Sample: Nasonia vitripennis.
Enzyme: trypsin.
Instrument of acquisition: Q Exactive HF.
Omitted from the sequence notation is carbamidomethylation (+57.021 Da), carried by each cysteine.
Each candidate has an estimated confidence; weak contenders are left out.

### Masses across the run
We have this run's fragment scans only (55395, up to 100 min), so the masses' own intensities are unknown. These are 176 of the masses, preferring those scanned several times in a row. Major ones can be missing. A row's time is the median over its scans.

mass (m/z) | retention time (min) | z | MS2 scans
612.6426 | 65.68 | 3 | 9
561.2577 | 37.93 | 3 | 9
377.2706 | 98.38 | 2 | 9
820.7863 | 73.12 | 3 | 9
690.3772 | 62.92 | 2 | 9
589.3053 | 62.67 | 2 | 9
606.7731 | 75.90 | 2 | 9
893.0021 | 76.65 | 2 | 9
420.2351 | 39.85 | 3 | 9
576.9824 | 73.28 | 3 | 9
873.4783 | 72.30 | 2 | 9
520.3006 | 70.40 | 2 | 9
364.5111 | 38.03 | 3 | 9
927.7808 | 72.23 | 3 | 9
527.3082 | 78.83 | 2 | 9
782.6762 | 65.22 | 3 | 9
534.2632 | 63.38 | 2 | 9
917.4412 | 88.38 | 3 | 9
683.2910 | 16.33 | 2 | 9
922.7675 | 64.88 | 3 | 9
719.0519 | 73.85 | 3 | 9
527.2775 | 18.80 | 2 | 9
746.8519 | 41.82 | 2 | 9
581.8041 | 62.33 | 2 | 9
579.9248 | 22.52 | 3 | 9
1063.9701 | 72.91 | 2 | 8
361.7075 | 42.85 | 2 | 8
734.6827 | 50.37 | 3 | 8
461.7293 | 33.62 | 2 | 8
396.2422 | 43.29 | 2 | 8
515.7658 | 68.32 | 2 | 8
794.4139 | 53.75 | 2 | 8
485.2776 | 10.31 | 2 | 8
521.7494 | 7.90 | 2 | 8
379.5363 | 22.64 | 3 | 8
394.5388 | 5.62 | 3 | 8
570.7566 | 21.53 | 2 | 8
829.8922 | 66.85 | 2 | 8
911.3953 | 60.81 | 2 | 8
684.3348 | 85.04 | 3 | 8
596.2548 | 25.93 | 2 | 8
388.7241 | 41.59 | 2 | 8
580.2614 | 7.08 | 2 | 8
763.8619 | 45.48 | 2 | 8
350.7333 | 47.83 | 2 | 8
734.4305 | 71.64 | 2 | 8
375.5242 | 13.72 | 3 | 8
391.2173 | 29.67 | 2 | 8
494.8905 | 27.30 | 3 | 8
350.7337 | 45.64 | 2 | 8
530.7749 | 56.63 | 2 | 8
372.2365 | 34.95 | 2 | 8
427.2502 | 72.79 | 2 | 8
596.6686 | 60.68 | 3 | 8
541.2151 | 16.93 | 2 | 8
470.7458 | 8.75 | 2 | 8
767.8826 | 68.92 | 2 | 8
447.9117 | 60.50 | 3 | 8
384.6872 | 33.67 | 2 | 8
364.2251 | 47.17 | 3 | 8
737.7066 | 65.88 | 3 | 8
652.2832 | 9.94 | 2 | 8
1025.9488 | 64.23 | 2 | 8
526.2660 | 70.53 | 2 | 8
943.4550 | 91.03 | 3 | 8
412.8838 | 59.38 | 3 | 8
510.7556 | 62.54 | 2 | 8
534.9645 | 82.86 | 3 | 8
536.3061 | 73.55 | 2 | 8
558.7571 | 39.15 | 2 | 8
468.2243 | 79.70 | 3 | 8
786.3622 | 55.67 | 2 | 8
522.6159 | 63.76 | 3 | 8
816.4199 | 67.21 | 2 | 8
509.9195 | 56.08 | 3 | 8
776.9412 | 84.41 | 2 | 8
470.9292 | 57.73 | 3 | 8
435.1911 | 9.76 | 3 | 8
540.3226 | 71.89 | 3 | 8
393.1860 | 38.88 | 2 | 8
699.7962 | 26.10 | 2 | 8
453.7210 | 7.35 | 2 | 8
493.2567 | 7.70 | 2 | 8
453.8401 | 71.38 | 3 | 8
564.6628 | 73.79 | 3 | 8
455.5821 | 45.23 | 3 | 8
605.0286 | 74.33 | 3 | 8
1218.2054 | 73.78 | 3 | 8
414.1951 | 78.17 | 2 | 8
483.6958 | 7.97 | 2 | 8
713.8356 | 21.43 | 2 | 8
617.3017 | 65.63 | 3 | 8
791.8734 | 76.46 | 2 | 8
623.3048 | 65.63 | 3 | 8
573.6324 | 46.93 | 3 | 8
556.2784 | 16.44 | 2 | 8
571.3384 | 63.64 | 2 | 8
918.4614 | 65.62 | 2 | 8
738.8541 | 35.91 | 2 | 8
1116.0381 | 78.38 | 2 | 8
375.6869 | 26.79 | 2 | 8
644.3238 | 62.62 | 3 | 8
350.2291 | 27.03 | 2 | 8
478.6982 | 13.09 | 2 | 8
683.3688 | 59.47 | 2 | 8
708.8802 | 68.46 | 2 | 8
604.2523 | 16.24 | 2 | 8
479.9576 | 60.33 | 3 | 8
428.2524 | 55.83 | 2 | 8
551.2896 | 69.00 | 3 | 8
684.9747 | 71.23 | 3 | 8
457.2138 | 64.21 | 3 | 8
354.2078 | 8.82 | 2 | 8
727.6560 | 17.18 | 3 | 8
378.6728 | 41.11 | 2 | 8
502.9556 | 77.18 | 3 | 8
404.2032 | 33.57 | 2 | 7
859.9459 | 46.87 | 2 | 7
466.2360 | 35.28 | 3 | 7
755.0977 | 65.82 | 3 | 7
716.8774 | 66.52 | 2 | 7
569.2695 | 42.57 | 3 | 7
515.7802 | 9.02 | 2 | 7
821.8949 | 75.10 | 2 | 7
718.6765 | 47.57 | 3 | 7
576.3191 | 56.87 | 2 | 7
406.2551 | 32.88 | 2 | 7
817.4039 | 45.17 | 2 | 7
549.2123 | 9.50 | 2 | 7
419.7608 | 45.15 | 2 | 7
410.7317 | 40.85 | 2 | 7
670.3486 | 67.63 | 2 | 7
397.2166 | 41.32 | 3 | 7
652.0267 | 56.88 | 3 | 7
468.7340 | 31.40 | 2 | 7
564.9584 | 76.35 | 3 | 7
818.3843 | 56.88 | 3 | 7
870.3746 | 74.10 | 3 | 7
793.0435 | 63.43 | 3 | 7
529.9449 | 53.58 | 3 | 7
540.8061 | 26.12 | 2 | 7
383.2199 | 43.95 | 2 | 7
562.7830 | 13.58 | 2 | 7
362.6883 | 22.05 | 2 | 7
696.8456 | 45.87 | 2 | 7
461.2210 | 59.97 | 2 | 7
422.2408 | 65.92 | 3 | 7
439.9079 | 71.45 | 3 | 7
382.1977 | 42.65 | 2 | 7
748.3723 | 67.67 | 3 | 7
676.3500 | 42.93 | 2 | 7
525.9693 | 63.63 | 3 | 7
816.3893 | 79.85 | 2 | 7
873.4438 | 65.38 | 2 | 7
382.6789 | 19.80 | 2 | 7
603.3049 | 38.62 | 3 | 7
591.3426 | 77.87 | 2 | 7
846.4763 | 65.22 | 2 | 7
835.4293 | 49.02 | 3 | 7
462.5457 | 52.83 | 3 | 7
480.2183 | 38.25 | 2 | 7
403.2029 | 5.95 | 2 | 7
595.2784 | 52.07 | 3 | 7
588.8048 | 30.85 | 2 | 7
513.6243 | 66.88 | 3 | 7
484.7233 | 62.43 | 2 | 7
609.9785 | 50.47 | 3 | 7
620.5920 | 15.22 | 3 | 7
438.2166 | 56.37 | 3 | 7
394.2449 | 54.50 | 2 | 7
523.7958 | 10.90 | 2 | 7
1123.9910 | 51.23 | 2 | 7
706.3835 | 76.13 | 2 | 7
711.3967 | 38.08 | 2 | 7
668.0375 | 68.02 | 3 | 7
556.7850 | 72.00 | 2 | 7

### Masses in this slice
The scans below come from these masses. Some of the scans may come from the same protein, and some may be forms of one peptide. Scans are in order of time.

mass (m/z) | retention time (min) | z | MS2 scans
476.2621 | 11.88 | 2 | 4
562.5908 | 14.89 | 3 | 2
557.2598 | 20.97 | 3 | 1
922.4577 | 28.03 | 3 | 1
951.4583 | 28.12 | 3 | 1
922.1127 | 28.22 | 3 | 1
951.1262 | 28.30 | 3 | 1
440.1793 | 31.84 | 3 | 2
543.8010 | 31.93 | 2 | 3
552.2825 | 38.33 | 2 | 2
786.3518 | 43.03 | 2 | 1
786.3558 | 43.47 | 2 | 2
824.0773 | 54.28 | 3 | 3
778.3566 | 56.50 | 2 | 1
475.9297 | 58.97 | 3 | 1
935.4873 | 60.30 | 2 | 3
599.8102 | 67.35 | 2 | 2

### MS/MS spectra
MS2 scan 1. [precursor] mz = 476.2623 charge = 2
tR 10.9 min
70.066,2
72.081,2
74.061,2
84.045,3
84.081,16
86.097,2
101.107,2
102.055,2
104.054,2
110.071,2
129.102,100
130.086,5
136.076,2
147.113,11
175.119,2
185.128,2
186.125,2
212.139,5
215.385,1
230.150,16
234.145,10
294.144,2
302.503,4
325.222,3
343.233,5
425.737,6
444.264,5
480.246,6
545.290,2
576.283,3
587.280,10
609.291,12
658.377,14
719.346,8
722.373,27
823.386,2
Assigned peaks:
imm V 72.081
a(1) 74.061
imm E-H2O 84.045
imm K-NH3 84.081
imm L/I 86.097
imm K 101.107
imm E 102.055
imm M 104.054
y(1)-H2O 129.102
y(1)-NH3 130.086
y(1) 147.113
b(2)-H2O 212.139
b(2) 230.150
b(3)-H2O 325.222
b(3) 343.233
y(7)^2 425.737
precursor-CH4SO^2 444.264
y(4) 480.246
y(5)-CH4SO 545.290
y(5) 609.291
y(6)-CH4SO 658.377
y(6) 722.373
Potential peptides:
1. TKLESM(ox)VK (confidence 98%)

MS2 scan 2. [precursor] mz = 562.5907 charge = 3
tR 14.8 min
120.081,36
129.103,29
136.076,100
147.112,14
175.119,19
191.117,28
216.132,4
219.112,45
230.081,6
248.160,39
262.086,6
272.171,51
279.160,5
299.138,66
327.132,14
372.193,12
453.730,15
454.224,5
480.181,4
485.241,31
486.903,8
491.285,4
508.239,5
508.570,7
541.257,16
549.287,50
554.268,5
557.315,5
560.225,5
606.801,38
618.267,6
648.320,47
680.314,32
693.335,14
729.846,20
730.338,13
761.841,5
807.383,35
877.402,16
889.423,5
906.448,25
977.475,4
Assigned peaks:
imm Y 136.076
y(1) 175.119
y(4)^2 279.160
a(2) 299.138
b(2) 327.132
y(6)^2 372.193
y(8)^2 485.241
y(12)^3 508.239
y(12)^3 13C 508.570
precursor-CH4SO^3 541.257
y(9)^2 549.287
y(4) 557.315
y(10)^2 606.801
y(11)-CH4SO^2 648.320
y(11)^2 680.314
y(12)-CH4SO^2 729.846
y(12)^2 761.841
Potential peptides:
1. YYM(ox)DKPEADRPER (confidence 99%)
Looks chimeric with: FAVNSDKDTK (2+), giving y(1) 147.112, b(2) 219.112, y(2) 248.160, y(4) 491.285, y(6) 693.335, y(7) 807.383, b(8) 877.402, y(8) 906.448

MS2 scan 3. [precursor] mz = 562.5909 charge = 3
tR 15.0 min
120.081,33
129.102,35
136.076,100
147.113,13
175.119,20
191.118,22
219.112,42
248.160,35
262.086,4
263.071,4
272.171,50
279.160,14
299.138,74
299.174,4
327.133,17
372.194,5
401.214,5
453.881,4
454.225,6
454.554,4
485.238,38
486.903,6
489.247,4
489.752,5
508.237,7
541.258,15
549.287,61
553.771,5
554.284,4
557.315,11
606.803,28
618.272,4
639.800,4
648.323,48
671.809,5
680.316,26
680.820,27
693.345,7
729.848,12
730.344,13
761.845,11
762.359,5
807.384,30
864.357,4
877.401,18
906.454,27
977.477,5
The same precursor as scan 2 and at about the same time. The peaks in common include that scan's y(4)^2, y(6)^2, y(8)^2, y(9)^2, y(10)^2, y(11)^2, y(12)^2 and y(12)^3.
Assigned peaks:
imm Y 136.076
y(1) 175.119
int(M(ox)D) 263.071
y(4)^2 279.160
a(2) 299.138
b(2) 327.133
y(6)^2 372.194
y(3) 401.214
y(11)^3 453.881
y(8)^2 485.238
y(12)^3 508.237
precursor-CH4SO^3 541.258
y(9)^2 549.287
y(4) 557.315
y(10)^2 606.803
y(11)-CH4SO^2 648.323
y(11)-NH3^2 671.809
y(11)^2 680.316
y(11)^2 13C 680.820
y(12)-CH4SO^2 729.848
y(12)-CH4SO^2 13C 730.344
y(12)^2 761.845
Potential peptides:
1. YYM(ox)DKPEADRPER (confidence 99%)

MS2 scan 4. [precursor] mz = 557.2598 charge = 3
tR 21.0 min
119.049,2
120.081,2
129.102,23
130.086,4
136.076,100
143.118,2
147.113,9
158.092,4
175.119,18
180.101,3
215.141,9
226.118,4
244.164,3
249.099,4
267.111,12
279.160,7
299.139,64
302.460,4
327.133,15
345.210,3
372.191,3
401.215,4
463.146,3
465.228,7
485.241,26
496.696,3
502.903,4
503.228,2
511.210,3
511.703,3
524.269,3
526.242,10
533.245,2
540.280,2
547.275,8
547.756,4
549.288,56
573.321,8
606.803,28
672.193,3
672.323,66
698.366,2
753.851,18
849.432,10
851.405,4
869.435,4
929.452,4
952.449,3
Compared with scan 2, the neutral mass is about 15.99 Da lighter. Recurring here: that scan's b(2), y(1), y(4)^2, y(6)^2, y(8)^2, y(9)^2 and y(10)^2. Shifted by that mass, divided by the ion's charge: that scan's y(11)^2 to 672.323, y(12)^2 to 753.851, y(12)^3 to 502.903.
Assigned peaks:
imm Y 136.076
y(1)-NH3 158.092
y(1) 175.119
y(4)^2 279.160
a(2) 299.139
b(2) 327.133
y(6)^2 372.191
y(3) 401.215
y(8)^2 485.241
y(12)^3 502.903
y(4)-NH3 540.280
y(9)^2 549.288
y(10)^2 606.803
y(11)^2 672.323
y(12)^2 753.851
y(8)-NH3 952.449
Potential peptides:
1. YYMDKPEADRPER (confidence 99%)

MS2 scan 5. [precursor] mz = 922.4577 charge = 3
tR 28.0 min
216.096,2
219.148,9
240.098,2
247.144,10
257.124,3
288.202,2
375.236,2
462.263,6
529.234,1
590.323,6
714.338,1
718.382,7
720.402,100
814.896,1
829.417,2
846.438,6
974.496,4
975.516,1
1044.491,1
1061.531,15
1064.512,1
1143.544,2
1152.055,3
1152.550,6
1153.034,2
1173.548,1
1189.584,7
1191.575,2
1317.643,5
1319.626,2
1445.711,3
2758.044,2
Assigned peaks:
int(SQ) 216.096
a(2) 219.148
b(2) 247.144
int(QQ) 257.124
y(2) 288.202
y(3) 375.236
y(4) 462.263
y(5) 590.323
y(6) 718.382
y(7)-NH3 829.417
y(7) 846.438
y(8) 974.496
y(9)-NH3 1044.491
y(9) 1061.531
y(20)-NH3^2 1143.544
y(20)^2 1152.055
y(20)^2 13C 1152.550
b(11)-H2O 1173.548
y(10) 1189.584
b(11) 1191.575
y(11) 1317.643
b(12) 1319.626
y(12) 1445.711
Potential peptides:
1. FVSQPSSTTQQQQQQSQQQQSSIR selected as M+1 (confidence 90%)

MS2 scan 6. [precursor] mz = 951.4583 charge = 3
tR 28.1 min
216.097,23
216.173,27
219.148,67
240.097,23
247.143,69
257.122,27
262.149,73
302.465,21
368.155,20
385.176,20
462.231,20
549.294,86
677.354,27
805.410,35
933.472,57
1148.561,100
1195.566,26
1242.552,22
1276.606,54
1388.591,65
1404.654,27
Assigned peaks:
int(SQ) 216.097
a(2) 219.148
b(2) 247.143
int(QQ) 257.122
y(2) 262.149
b(4) 462.231
y(5) 549.294
y(6) 677.354
y(7) 805.410
y(8) 933.472
y(10) 1148.561
y(21)^2 1195.566
y(11) 1276.606
y(12) 1404.654
Potential peptides:
1. FVSQPSSTTQQQQQQSQQQQSSIRS selected as M+1 (confidence 90%)

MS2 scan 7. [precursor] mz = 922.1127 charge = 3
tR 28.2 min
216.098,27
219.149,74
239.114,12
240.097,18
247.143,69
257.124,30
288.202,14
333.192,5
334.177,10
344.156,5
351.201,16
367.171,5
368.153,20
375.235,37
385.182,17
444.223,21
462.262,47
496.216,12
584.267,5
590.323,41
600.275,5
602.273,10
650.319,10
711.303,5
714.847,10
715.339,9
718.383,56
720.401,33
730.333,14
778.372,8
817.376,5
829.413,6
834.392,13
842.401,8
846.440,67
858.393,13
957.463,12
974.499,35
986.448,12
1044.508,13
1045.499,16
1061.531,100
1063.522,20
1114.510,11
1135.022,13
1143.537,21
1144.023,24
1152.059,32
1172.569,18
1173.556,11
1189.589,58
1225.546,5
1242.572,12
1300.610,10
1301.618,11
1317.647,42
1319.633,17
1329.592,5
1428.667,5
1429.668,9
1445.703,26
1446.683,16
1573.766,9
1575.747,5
Assigned peaks:
int(SQ) 216.098
a(2) 219.149
b(2) 247.143
int(QQ) 257.124
y(2) 288.202
b(3) 334.177
int(QQS) 344.156
y(3) 375.235
int(QQQ) 385.182
b(4)-H2O 444.223
y(4) 462.262
y(5) 590.323
int(PSSTTQ) 602.273
y(11)-H2O^2 650.319
y(12)-NH3^2 714.847
b(7)-H2O 715.339
y(6) 718.383
b(8)-NH3 817.376
y(7)-NH3 829.413
b(8) 834.392
y(7) 846.440
y(8) 974.499
y(9)-NH3 1044.508
b(10)-H2O 1045.499
y(9) 1061.531
y(20)-NH3^2 1143.537
y(20)^2 1152.059
y(10)-NH3 1172.569
b(11)-H2O 1173.556
y(10) 1189.589
y(11)-NH3 1300.610
b(12)-H2O 1301.618
y(11) 1317.647
y(12)-NH3 1428.667
b(13)-H2O 1429.668
y(12) 1445.703
y(13) 1573.766
b(14) 1575.747
Potential peptides:
1. FVSQPSSTTQQQQQQSQQQQSSIR (confidence 99%)

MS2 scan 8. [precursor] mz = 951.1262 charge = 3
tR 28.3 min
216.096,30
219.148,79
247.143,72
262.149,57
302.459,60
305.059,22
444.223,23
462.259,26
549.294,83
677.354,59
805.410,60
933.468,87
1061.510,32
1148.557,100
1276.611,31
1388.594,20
Against scan 7, the neutral mass is about 87.04 Da heavier. The peaks in common include that scan's b(2). Moved by the same mass: that scan's y(4) to 549.294 (y(5) here), y(5) to 677.354 (y(6) here), y(6) to 805.410 (y(7) here), y(7) to 933.468 (y(8) here), y(9) to 1148.557 (y(10) here).
Assigned peaks:
int(SQ) 216.096
a(2) 219.148
b(2) 247.143
y(2) 262.149
b(4)-H2O 444.223
y(4) 462.259
y(5) 549.294
y(6) 677.354
y(7) 805.410
y(8) 933.468
y(10) 1148.557
y(11) 1276.611
Potential peptides:
1. FVSQPSSTTQQQQQQSQQQQSSIRS (confidence 90%)

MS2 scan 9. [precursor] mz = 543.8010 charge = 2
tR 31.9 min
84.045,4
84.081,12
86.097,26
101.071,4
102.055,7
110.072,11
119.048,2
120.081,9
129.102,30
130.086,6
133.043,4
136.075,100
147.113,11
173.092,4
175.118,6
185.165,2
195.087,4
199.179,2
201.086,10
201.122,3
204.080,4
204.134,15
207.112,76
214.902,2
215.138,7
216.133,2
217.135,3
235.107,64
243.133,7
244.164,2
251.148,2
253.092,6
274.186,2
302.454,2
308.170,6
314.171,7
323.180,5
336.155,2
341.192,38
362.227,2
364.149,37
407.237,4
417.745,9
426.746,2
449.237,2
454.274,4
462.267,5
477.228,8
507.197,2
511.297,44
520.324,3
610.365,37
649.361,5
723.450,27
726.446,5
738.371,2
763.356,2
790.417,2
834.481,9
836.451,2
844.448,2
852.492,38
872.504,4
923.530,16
Assigned peaks:
imm E-H2O 84.045
imm K-NH3 84.081
imm L/I 86.097
imm E 102.055
imm H 110.072
y(1)-H2O 129.102
y(1)-NH3 130.086
imm Y 136.075
y(1) 147.113
int(AE-CO) 173.092
int(HG) 195.087
int(AE) 201.086
y(2) 204.134
a(2) 207.112
int(EL-CO) 215.138
b(2) 235.107
int(EL) 243.133
int(IH) 251.148
int(GIH) 308.170
int(AEL) 314.171
y(3)-H2O 323.180
a(3) 336.155
y(3) 341.192
y(7)^2 362.227
b(3) 364.149
int(VGIH) 407.237
y(8)-H2O^2 417.745
y(8)^2 426.746
a(4) 449.237
y(4) 454.274
y(9)^2 462.267
b(4) 477.228
y(5) 511.297
y(6) 610.365
y(7) 723.450
y(8)-H2O 834.481
y(8) 852.492
y(9) 923.530
Potential peptides:
1. YAELVGIHGK (confidence 99%)

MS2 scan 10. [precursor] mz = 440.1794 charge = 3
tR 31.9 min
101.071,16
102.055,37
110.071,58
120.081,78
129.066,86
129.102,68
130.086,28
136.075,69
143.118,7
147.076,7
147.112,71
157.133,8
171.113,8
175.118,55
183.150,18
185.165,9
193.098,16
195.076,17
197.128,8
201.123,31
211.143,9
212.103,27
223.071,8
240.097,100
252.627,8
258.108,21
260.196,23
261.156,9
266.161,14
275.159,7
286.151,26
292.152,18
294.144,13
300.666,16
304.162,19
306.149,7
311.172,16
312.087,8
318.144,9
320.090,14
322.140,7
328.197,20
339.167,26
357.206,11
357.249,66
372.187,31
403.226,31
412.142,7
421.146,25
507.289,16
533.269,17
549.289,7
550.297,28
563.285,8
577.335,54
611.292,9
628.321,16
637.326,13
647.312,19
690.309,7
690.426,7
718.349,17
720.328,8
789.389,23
Assigned peaks: nothing assigned
Potential peptides: unknown

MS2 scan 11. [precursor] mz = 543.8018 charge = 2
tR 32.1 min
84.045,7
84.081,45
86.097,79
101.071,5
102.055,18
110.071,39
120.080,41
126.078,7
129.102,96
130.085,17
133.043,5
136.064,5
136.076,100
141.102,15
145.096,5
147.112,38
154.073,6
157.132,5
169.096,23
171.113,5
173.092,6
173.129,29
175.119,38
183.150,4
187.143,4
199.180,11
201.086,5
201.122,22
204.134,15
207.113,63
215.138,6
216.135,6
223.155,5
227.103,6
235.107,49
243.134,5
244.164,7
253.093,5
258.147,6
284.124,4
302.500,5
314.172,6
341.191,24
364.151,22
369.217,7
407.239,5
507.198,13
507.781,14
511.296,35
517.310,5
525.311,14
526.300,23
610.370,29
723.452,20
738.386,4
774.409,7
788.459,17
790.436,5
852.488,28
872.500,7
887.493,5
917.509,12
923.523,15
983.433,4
The same precursor as scan 9 and at about the same time. The peaks in common include scan 9's y(1), y(2), y(3), y(5), y(6), y(7), y(8) and y(9).
Assigned peaks:
imm E-H2O 84.045
imm K-NH3 84.081
imm L/I 86.097
imm E 102.055
imm H 110.071
y(1)-H2O 129.102
y(1)-NH3 130.085
imm Y 136.076
y(1) 147.112
int(GI) 171.113
int(AE-CO) 173.092
int(AE) 201.086
y(2) 204.134
a(2) 207.113
int(EL-CO) 215.138
b(2) 235.107
int(EL) 243.134
int(AEL) 314.172
y(3) 341.191
b(3) 364.151
int(VGIH) 407.239
y(5) 511.296
y(6) 610.370
y(7) 723.452
y(8) 852.488
y(9) 923.523
Potential peptides:
1. YAELVGIHGK (confidence 99%)

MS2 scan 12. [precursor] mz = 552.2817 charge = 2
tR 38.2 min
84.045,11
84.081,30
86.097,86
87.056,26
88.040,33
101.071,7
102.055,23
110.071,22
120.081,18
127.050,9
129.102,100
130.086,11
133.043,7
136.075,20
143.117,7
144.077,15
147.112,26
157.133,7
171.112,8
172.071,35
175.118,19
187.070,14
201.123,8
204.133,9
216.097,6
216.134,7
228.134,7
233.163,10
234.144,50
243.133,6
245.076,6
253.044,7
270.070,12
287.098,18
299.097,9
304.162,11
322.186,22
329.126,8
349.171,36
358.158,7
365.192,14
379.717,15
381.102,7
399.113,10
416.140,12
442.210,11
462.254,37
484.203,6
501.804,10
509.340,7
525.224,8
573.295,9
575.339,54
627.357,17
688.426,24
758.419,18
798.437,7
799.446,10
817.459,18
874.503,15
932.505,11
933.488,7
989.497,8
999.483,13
Assigned peaks:
imm E-H2O 84.045
imm K-NH3 84.081
imm L/I 86.097
a(1) 87.056
imm D 88.040
imm E 102.055
y(1)-H2O 129.102
y(1)-NH3 130.086
a(2) 144.077
y(1) 147.112
b(2) 172.071
y(2)-H2O 216.134
y(2) 234.144
int(EI) 243.133
int(DE) 245.076
b(3)-NH3 270.070
b(3) 287.098
y(3) 349.171
int(DEI) 358.158
b(4)-NH3 399.113
b(4) 416.140
y(4) 462.254
y(5) 575.339
y(6) 688.426
y(7)-H2O 799.446
y(7) 817.459
Potential peptides:
1. NGDEIIIDSK (confidence 99%)

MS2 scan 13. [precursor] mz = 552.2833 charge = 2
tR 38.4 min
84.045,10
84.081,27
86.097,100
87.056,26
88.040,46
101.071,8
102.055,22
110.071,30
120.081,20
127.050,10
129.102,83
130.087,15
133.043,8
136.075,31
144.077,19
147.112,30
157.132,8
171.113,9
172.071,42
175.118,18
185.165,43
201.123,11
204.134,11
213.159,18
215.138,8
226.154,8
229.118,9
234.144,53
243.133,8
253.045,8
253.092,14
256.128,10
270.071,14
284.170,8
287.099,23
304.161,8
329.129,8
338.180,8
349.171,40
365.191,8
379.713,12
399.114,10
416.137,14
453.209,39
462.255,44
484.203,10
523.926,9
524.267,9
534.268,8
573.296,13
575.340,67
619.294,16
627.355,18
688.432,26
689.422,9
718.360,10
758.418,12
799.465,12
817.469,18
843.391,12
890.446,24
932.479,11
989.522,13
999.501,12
The same precursor as scan 12 and at about the same time. The peaks in common include that scan's b(4), y(1), y(2), y(3), y(4), y(5), y(6) and y(7).
Assigned peaks:
imm E-H2O 84.045
imm K-NH3 84.081
imm L/I 86.097
a(1) 87.056
imm D 88.040
imm E 102.055
y(1)-H2O 129.102
y(1)-NH3 130.087
a(2) 144.077
y(1) 147.112
b(2) 172.071
int(ID-CO) 201.123
int(EI-CO) 215.138
int(ID) 229.118
y(2) 234.144
int(EI) 243.133
b(3)-NH3 270.071
b(3) 287.099
y(3) 349.171
b(4)-NH3 399.114
b(4) 416.137
y(4) 462.255
y(5) 575.340
y(6) 688.432
y(7) 817.469
y(9) 989.522
Potential peptides:
1. NGDEIIIDSK (confidence 99%)

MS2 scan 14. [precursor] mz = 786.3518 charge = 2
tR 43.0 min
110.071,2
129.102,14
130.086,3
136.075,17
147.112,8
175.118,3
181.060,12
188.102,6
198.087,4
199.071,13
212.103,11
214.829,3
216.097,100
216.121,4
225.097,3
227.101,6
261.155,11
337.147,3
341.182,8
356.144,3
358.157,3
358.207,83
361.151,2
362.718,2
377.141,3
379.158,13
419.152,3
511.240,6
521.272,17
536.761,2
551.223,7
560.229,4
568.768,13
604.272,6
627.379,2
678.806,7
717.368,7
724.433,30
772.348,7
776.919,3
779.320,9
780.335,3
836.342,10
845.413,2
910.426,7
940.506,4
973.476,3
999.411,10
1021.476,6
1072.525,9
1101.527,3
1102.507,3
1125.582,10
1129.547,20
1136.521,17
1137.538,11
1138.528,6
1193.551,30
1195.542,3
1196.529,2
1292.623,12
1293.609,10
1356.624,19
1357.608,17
Assigned peaks:
y(1)-H2O 129.102
y(1)-NH3 130.086
imm Y 136.075
y(1) 147.112
a(2) 188.102
b(2)-H2O 198.087
b(2)-NH3 199.071
int(PN) 212.103
b(2) 216.097
int(PE) 227.101
y(2) 261.155
y(3)-NH3 341.182
int(PEE) 356.144
y(3) 358.207
b(3)-H2O 361.151
b(3) 379.158
b(4)-NH3 419.152
y(8)-H2O^2 511.240
y(4) 521.272
y(9)^2 568.768
y(11)^2 678.806
int(PEEM(ox)LY) 779.320
y(7) 910.426
y(8)-H2O 1021.476
y(9)-CH4SO 1072.525
y(10)-CH4SO 1129.547
y(9) 1136.521
y(10) 1193.551
y(11) 1356.624
Potential peptides:
1. SQYGPEEM(ox)LYPNK (confidence 90%)

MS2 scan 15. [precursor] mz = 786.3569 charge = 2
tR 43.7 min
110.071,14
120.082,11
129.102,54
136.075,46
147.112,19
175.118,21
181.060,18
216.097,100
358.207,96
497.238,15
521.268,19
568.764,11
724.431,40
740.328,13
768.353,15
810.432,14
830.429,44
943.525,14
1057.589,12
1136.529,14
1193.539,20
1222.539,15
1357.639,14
Same precursor as scan 14. Recurring here: that scan's b(2), y(1), y(3), y(4), y(9), y(9)^2 and y(10).
Assigned peaks:
y(1)-H2O 129.102
imm Y 136.075
y(1) 147.112
b(2) 216.097
y(3) 358.207
y(4) 521.268
y(9)^2 568.764
y(9) 1136.529
y(10) 1193.539
Potential peptides:
1. SQYGPEEM(ox)LYPNK (confidence 99%)

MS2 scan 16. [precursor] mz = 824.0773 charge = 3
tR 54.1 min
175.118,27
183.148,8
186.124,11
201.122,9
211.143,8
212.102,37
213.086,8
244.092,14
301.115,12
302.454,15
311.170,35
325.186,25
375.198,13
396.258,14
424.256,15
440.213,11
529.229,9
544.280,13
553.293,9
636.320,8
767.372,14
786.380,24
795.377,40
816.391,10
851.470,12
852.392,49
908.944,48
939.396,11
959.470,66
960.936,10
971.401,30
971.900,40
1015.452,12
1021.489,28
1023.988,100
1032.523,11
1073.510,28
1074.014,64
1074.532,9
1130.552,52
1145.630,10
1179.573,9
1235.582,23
Assigned peaks:
y(1) 175.118
a(2) 183.148
int(IS) 201.122
b(2) 211.143
int(PN) 212.102
int(PNV) 311.170
b(3) 325.186
y(3) 375.198
a(4) 396.258
b(4) 424.256
int(PNVE) 440.213
b(5) 553.293
y(15)-H2O^2 786.380
y(15)^2 795.377
y(16)^2 852.392
y(17)^2 908.944
y(18)^2 959.470
y(8)-NH3 1015.452
y(19)^2 1023.988
y(20)^2 1073.510
y(20)^2 13C 1074.014
y(21)^2 1130.552
Potential peptides:
1. LPNVETLNGGGVISSQEREDAER (confidence 90%)

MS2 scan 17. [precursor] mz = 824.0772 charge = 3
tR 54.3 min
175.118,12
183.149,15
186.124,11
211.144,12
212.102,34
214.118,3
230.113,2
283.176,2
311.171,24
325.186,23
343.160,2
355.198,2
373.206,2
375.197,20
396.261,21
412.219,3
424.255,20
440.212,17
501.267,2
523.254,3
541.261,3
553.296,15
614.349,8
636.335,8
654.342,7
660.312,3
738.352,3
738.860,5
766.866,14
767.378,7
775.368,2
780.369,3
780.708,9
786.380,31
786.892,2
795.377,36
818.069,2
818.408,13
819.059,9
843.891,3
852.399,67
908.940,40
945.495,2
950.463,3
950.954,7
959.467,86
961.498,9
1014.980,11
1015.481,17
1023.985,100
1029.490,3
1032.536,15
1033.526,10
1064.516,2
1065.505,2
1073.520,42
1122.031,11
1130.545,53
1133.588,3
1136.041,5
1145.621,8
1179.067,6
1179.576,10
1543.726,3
The same precursor as scan 16 and at about the same time. Recurring here: that scan's y(3), y(15)^2, y(16)^2, y(17)^2, y(18)^2, y(19)^2, y(20)^2 and y(21)^2.
Assigned peaks:
y(1) 175.118
a(2) 183.149
int(NV-CO) 186.124
b(2) 211.144
int(PN) 212.102
int(NV) 214.118
int(PNV) 311.171
b(3) 325.186
int(NVE) 343.160
y(3) 375.197
a(4) 396.261
b(4) 424.255
int(PNVE) 440.212
int(PNVET) 541.261
b(5) 553.296
b(6)-H2O 636.335
b(6) 654.342
y(11)^2 660.312
y(13)^2 738.352
y(14)^2 766.866
y(6) 775.368
y(22)^3 786.380
y(15)^2 795.377
precursor-H2O^3 818.069
y(16)-NH3^2 843.891
y(16)^2 852.399
y(17)^2 908.940
y(18)-H2O^2 950.463
y(18)-NH3^2 950.954
y(18)^2 959.467
y(19)-H2O^2 1014.980
y(19)-NH3^2 1015.481
y(19)^2 1023.985
y(20)-H2O^2 1064.516
y(20)^2 1073.520
y(21)-NH3^2 1122.031
y(21)^2 1130.545
b(12)-H2O 1133.588
y(22)^2 1179.067
y(22)^2 13C 1179.576
Potential peptides:
1. LPNVETLNGGGVISSQEREDAER (confidence 99%)

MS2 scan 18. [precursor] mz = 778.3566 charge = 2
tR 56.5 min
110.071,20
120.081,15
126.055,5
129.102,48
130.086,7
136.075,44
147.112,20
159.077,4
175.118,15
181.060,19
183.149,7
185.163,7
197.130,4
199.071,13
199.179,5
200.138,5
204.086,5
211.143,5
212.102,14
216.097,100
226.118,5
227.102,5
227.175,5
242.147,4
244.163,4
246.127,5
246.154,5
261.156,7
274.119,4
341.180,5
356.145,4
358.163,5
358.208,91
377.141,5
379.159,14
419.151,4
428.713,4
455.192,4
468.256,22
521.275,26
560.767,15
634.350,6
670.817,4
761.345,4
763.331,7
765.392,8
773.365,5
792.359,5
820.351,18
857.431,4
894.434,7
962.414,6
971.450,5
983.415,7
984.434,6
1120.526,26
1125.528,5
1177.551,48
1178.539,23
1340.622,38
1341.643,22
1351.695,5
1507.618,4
Compared with scan 14, the neutral mass is about 15.99 Da lighter. Recurring here: that scan's b(2), b(3), y(1), y(2), y(3) and y(4). Moved by the same mass, divided by the ion's charge: scan 14's y(7) to 894.434, y(9) to 1120.526, y(9)^2 to 560.767, y(10) to 1177.551, y(11) to 1340.622.
Assigned peaks:
y(1)-H2O 129.102
y(1)-NH3 130.086
imm Y 136.075
y(1) 147.112
b(2)-NH3 199.071
int(PN) 212.102
b(2) 216.097
int(PE) 227.102
y(2) 261.156
y(3)-NH3 341.180
int(PEE) 356.145
y(3) 358.208
b(3) 379.159
b(4)-NH3 419.151
y(4) 521.275
y(9)^2 560.767
y(5) 634.350
y(11)^2 670.817
int(PEEMLY) 763.331
y(6) 765.392
y(7) 894.434
y(9) 1120.526
y(10) 1177.551
y(11) 1340.622
Potential peptides:
1. SQYGPEEMLYPNK (confidence 99%)

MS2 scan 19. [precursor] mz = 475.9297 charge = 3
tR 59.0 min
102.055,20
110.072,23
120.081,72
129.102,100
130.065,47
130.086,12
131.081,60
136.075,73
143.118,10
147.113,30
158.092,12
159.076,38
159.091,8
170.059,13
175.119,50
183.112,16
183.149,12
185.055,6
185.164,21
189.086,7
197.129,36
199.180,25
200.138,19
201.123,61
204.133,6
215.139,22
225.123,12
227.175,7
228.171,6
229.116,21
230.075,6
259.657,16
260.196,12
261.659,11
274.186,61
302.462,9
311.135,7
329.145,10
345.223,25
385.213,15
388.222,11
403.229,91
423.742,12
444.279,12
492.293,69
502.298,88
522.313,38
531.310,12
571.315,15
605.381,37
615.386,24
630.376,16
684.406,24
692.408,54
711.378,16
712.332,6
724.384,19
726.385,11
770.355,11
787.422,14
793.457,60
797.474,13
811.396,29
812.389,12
Assigned peaks:
imm E 102.055
imm F 120.081
imm Y 136.075
y(1)-NH3 158.092
y(1) 175.119
b(2) 228.171
y(2) 274.186
y(3) 403.229
y(4) 502.298
y(5) 615.386
y(7) 787.422
b(7) 811.396
Potential peptides:
1. VKFTYGDLVEVR (confidence 99%)

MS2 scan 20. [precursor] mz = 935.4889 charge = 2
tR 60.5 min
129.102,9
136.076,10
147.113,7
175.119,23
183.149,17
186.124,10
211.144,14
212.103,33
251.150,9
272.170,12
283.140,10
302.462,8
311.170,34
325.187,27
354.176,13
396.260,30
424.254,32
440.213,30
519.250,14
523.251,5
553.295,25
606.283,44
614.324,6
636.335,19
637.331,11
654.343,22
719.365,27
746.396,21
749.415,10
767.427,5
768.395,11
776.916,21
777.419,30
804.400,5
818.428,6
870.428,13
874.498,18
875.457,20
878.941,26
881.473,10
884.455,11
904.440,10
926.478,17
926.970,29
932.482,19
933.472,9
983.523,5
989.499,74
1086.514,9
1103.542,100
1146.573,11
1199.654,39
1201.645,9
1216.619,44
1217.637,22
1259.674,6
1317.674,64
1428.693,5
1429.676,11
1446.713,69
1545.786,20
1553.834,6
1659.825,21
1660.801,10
Relative to scan 17, the neutral mass is about 600.25 Da lighter. Shared peaks include scan 17's b(2), b(3), b(4), b(5), b(6) and y(1). Shifted by that mass, divided by the ion's charge: that scan's y(22)^2 to 878.941 (y(17)^2 here).
Assigned peaks:
y(1) 175.119
a(2) 183.149
b(2) 211.144
int(PN) 212.103
int(PNV) 311.170
b(3) 325.187
a(4) 396.260
b(4) 424.254
int(PNVE) 440.213
y(4) 519.250
b(5) 553.295
y(5) 606.283
b(6)-H2O 636.335
b(6) 654.343
y(6) 719.365
b(7)-H2O 749.415
b(7) 767.427
y(7) 818.428
y(17)-NH3^2 870.428
y(8) 875.457
y(17)^2 878.941
b(8) 881.473
precursor-H2O^2 926.478
precursor-NH3^2 926.970
y(9) 932.482
y(10) 989.499
y(11)-NH3 1086.514
y(11) 1103.542
y(12) 1216.619
y(13) 1317.674
y(14)-H2O 1428.693
y(14)-NH3 1429.676
y(14) 1446.713
y(15) 1545.786
y(16) 1659.825
Potential peptides:
1. LPNVETLNGGGVISSQER (confidence 99%)

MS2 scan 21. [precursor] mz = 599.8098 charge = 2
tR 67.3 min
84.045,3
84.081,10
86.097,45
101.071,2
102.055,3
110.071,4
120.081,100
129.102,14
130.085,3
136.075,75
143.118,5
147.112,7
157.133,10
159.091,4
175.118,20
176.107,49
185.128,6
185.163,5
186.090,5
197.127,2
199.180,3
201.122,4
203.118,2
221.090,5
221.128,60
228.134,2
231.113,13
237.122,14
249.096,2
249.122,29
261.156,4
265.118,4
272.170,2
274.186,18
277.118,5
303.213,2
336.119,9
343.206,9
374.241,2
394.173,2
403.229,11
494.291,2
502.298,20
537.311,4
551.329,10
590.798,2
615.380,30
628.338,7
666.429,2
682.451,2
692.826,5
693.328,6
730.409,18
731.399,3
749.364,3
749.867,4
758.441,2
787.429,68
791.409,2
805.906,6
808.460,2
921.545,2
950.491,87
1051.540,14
Compared with scan 19, the neutral mass is about 227.16 Da lighter. Recurring here: that scan's y(1), y(2), y(3), y(4), y(5) and y(7).
Assigned peaks:
imm E-H2O 84.045
imm L/I 86.097
imm E 102.055
imm F 120.081
imm Y 136.075
y(1) 175.118
int(YG) 221.090
a(2) 221.128
b(2)-H2O 231.113
int(TY-CO) 237.122
b(2) 249.122
int(TY) 265.118
y(2) 274.186
int(YGD) 336.119
b(3)-H2O 394.173
y(3) 403.229
y(4) 502.298
precursor-H2O^2 590.798
y(5) 615.380
y(6) 730.409
y(7) 787.429
y(8) 950.491
y(9) 1051.540
Potential peptides:
1. FTYGDLVEVR (confidence 99%)

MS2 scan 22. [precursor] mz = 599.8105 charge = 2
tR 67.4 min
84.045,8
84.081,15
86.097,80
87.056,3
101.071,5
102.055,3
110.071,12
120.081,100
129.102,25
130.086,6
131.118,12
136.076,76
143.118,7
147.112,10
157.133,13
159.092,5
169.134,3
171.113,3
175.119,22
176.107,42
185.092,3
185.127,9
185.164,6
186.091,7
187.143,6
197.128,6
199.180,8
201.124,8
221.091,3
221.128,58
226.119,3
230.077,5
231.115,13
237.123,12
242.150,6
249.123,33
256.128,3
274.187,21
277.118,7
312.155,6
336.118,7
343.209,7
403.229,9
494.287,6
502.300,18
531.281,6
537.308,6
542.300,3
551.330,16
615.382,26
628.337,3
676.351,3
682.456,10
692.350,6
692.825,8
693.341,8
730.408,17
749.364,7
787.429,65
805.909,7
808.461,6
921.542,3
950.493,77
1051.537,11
The same precursor as scan 21 and at about the same time. Shared peaks include that scan's y(2), y(3), y(4), y(5), y(6), y(7), y(8) and y(9).
Assigned peaks:
imm E-H2O 84.045
imm L/I 86.097
imm E 102.055
imm F 120.081
imm Y 136.076
y(1) 175.119
int(YG) 221.091
a(2) 221.128
b(2)-H2O 231.115
b(2) 249.123
y(2) 274.187
int(YGD) 336.118
y(3) 403.229
y(4) 502.300
y(5) 615.382
y(6) 730.408
y(7) 787.429
y(8) 950.493
y(9) 1051.537
Potential peptides:
1. FTYGDLVEVR (confidence 99%)

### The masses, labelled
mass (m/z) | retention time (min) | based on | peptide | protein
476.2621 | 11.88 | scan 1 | TKLESM(ox)VK | Ubiquitin-like domain-containing protein (A0A7M7T9E3)
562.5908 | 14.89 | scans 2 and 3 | YYM(ox)DKPEADRPER | Ubiquitin-like domain-containing protein (A0A7M7T9E3)
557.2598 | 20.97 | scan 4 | YYMDKPEADRPER | Ubiquitin-like domain-containing protein (A0A7M7T9E3)
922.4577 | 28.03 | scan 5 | FVSQPSSTTQQQQQQSQQQQSSIR selected as M+1 | Ubiquitin-like domain-containing protein (A0A7M7T9E3)
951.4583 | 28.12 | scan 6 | FVSQPSSTTQQQQQQSQQQQSSIRS selected as M+1 | Ubiquitin-like domain-containing protein (A0A7M7T9E3)
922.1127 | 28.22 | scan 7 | FVSQPSSTTQQQQQQSQQQQSSIR | Ubiquitin-like domain-containing protein (A0A7M7T9E3)
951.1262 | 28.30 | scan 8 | FVSQPSSTTQQQQQQSQQQQSSIRS | Ubiquitin-like domain-containing protein (A0A7M7T9E3)
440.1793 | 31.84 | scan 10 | not assigned | -
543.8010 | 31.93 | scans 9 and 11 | YAELVGIHGK | Ubiquitin-like domain-containing protein (A0A7M7T9E3)
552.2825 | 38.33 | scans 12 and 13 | NGDEIIIDSK | Ubiquitin-like domain-containing protein (A0A7M7T9E3)
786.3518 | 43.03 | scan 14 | SQYGPEEM(ox)LYPNK | Ubiquitin-like domain-containing protein (A0A7M7T9E3)
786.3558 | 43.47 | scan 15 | SQYGPEEM(ox)LYPNK | Ubiquitin-like domain-containing protein (A0A7M7T9E3)
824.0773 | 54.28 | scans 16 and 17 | LPNVETLNGGGVISSQEREDAER | Ubiquitin-like domain-containing protein (A0A7M7T9E3)
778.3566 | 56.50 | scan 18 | SQYGPEEMLYPNK | Ubiquitin-like domain-containing protein (A0A7M7T9E3)
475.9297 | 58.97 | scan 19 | VKFTYGDLVEVR | Ubiquitin-like domain-containing protein (A0A7M7T9E3)
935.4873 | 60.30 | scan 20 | LPNVETLNGGGVISSQER | Ubiquitin-like domain-containing protein (A0A7M7T9E3)
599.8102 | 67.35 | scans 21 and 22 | FTYGDLVEVR | Ubiquitin-like domain-containing protein (A0A7M7T9E3)

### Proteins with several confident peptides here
- Scans 1, 2, 3, 4, 5, 6, 7, 8, 9, 11, 12, 13, 14, 15, 16, 17, 18, 19, 20, 21 and 22: 11 peptides of Ubiquitin-like domain-containing protein (A0A7M7T9E3). These scans cover residues 358-380, 385-407, 424-435, 448-455, 472-484, 493-502 and 506-530 of its 530 residues.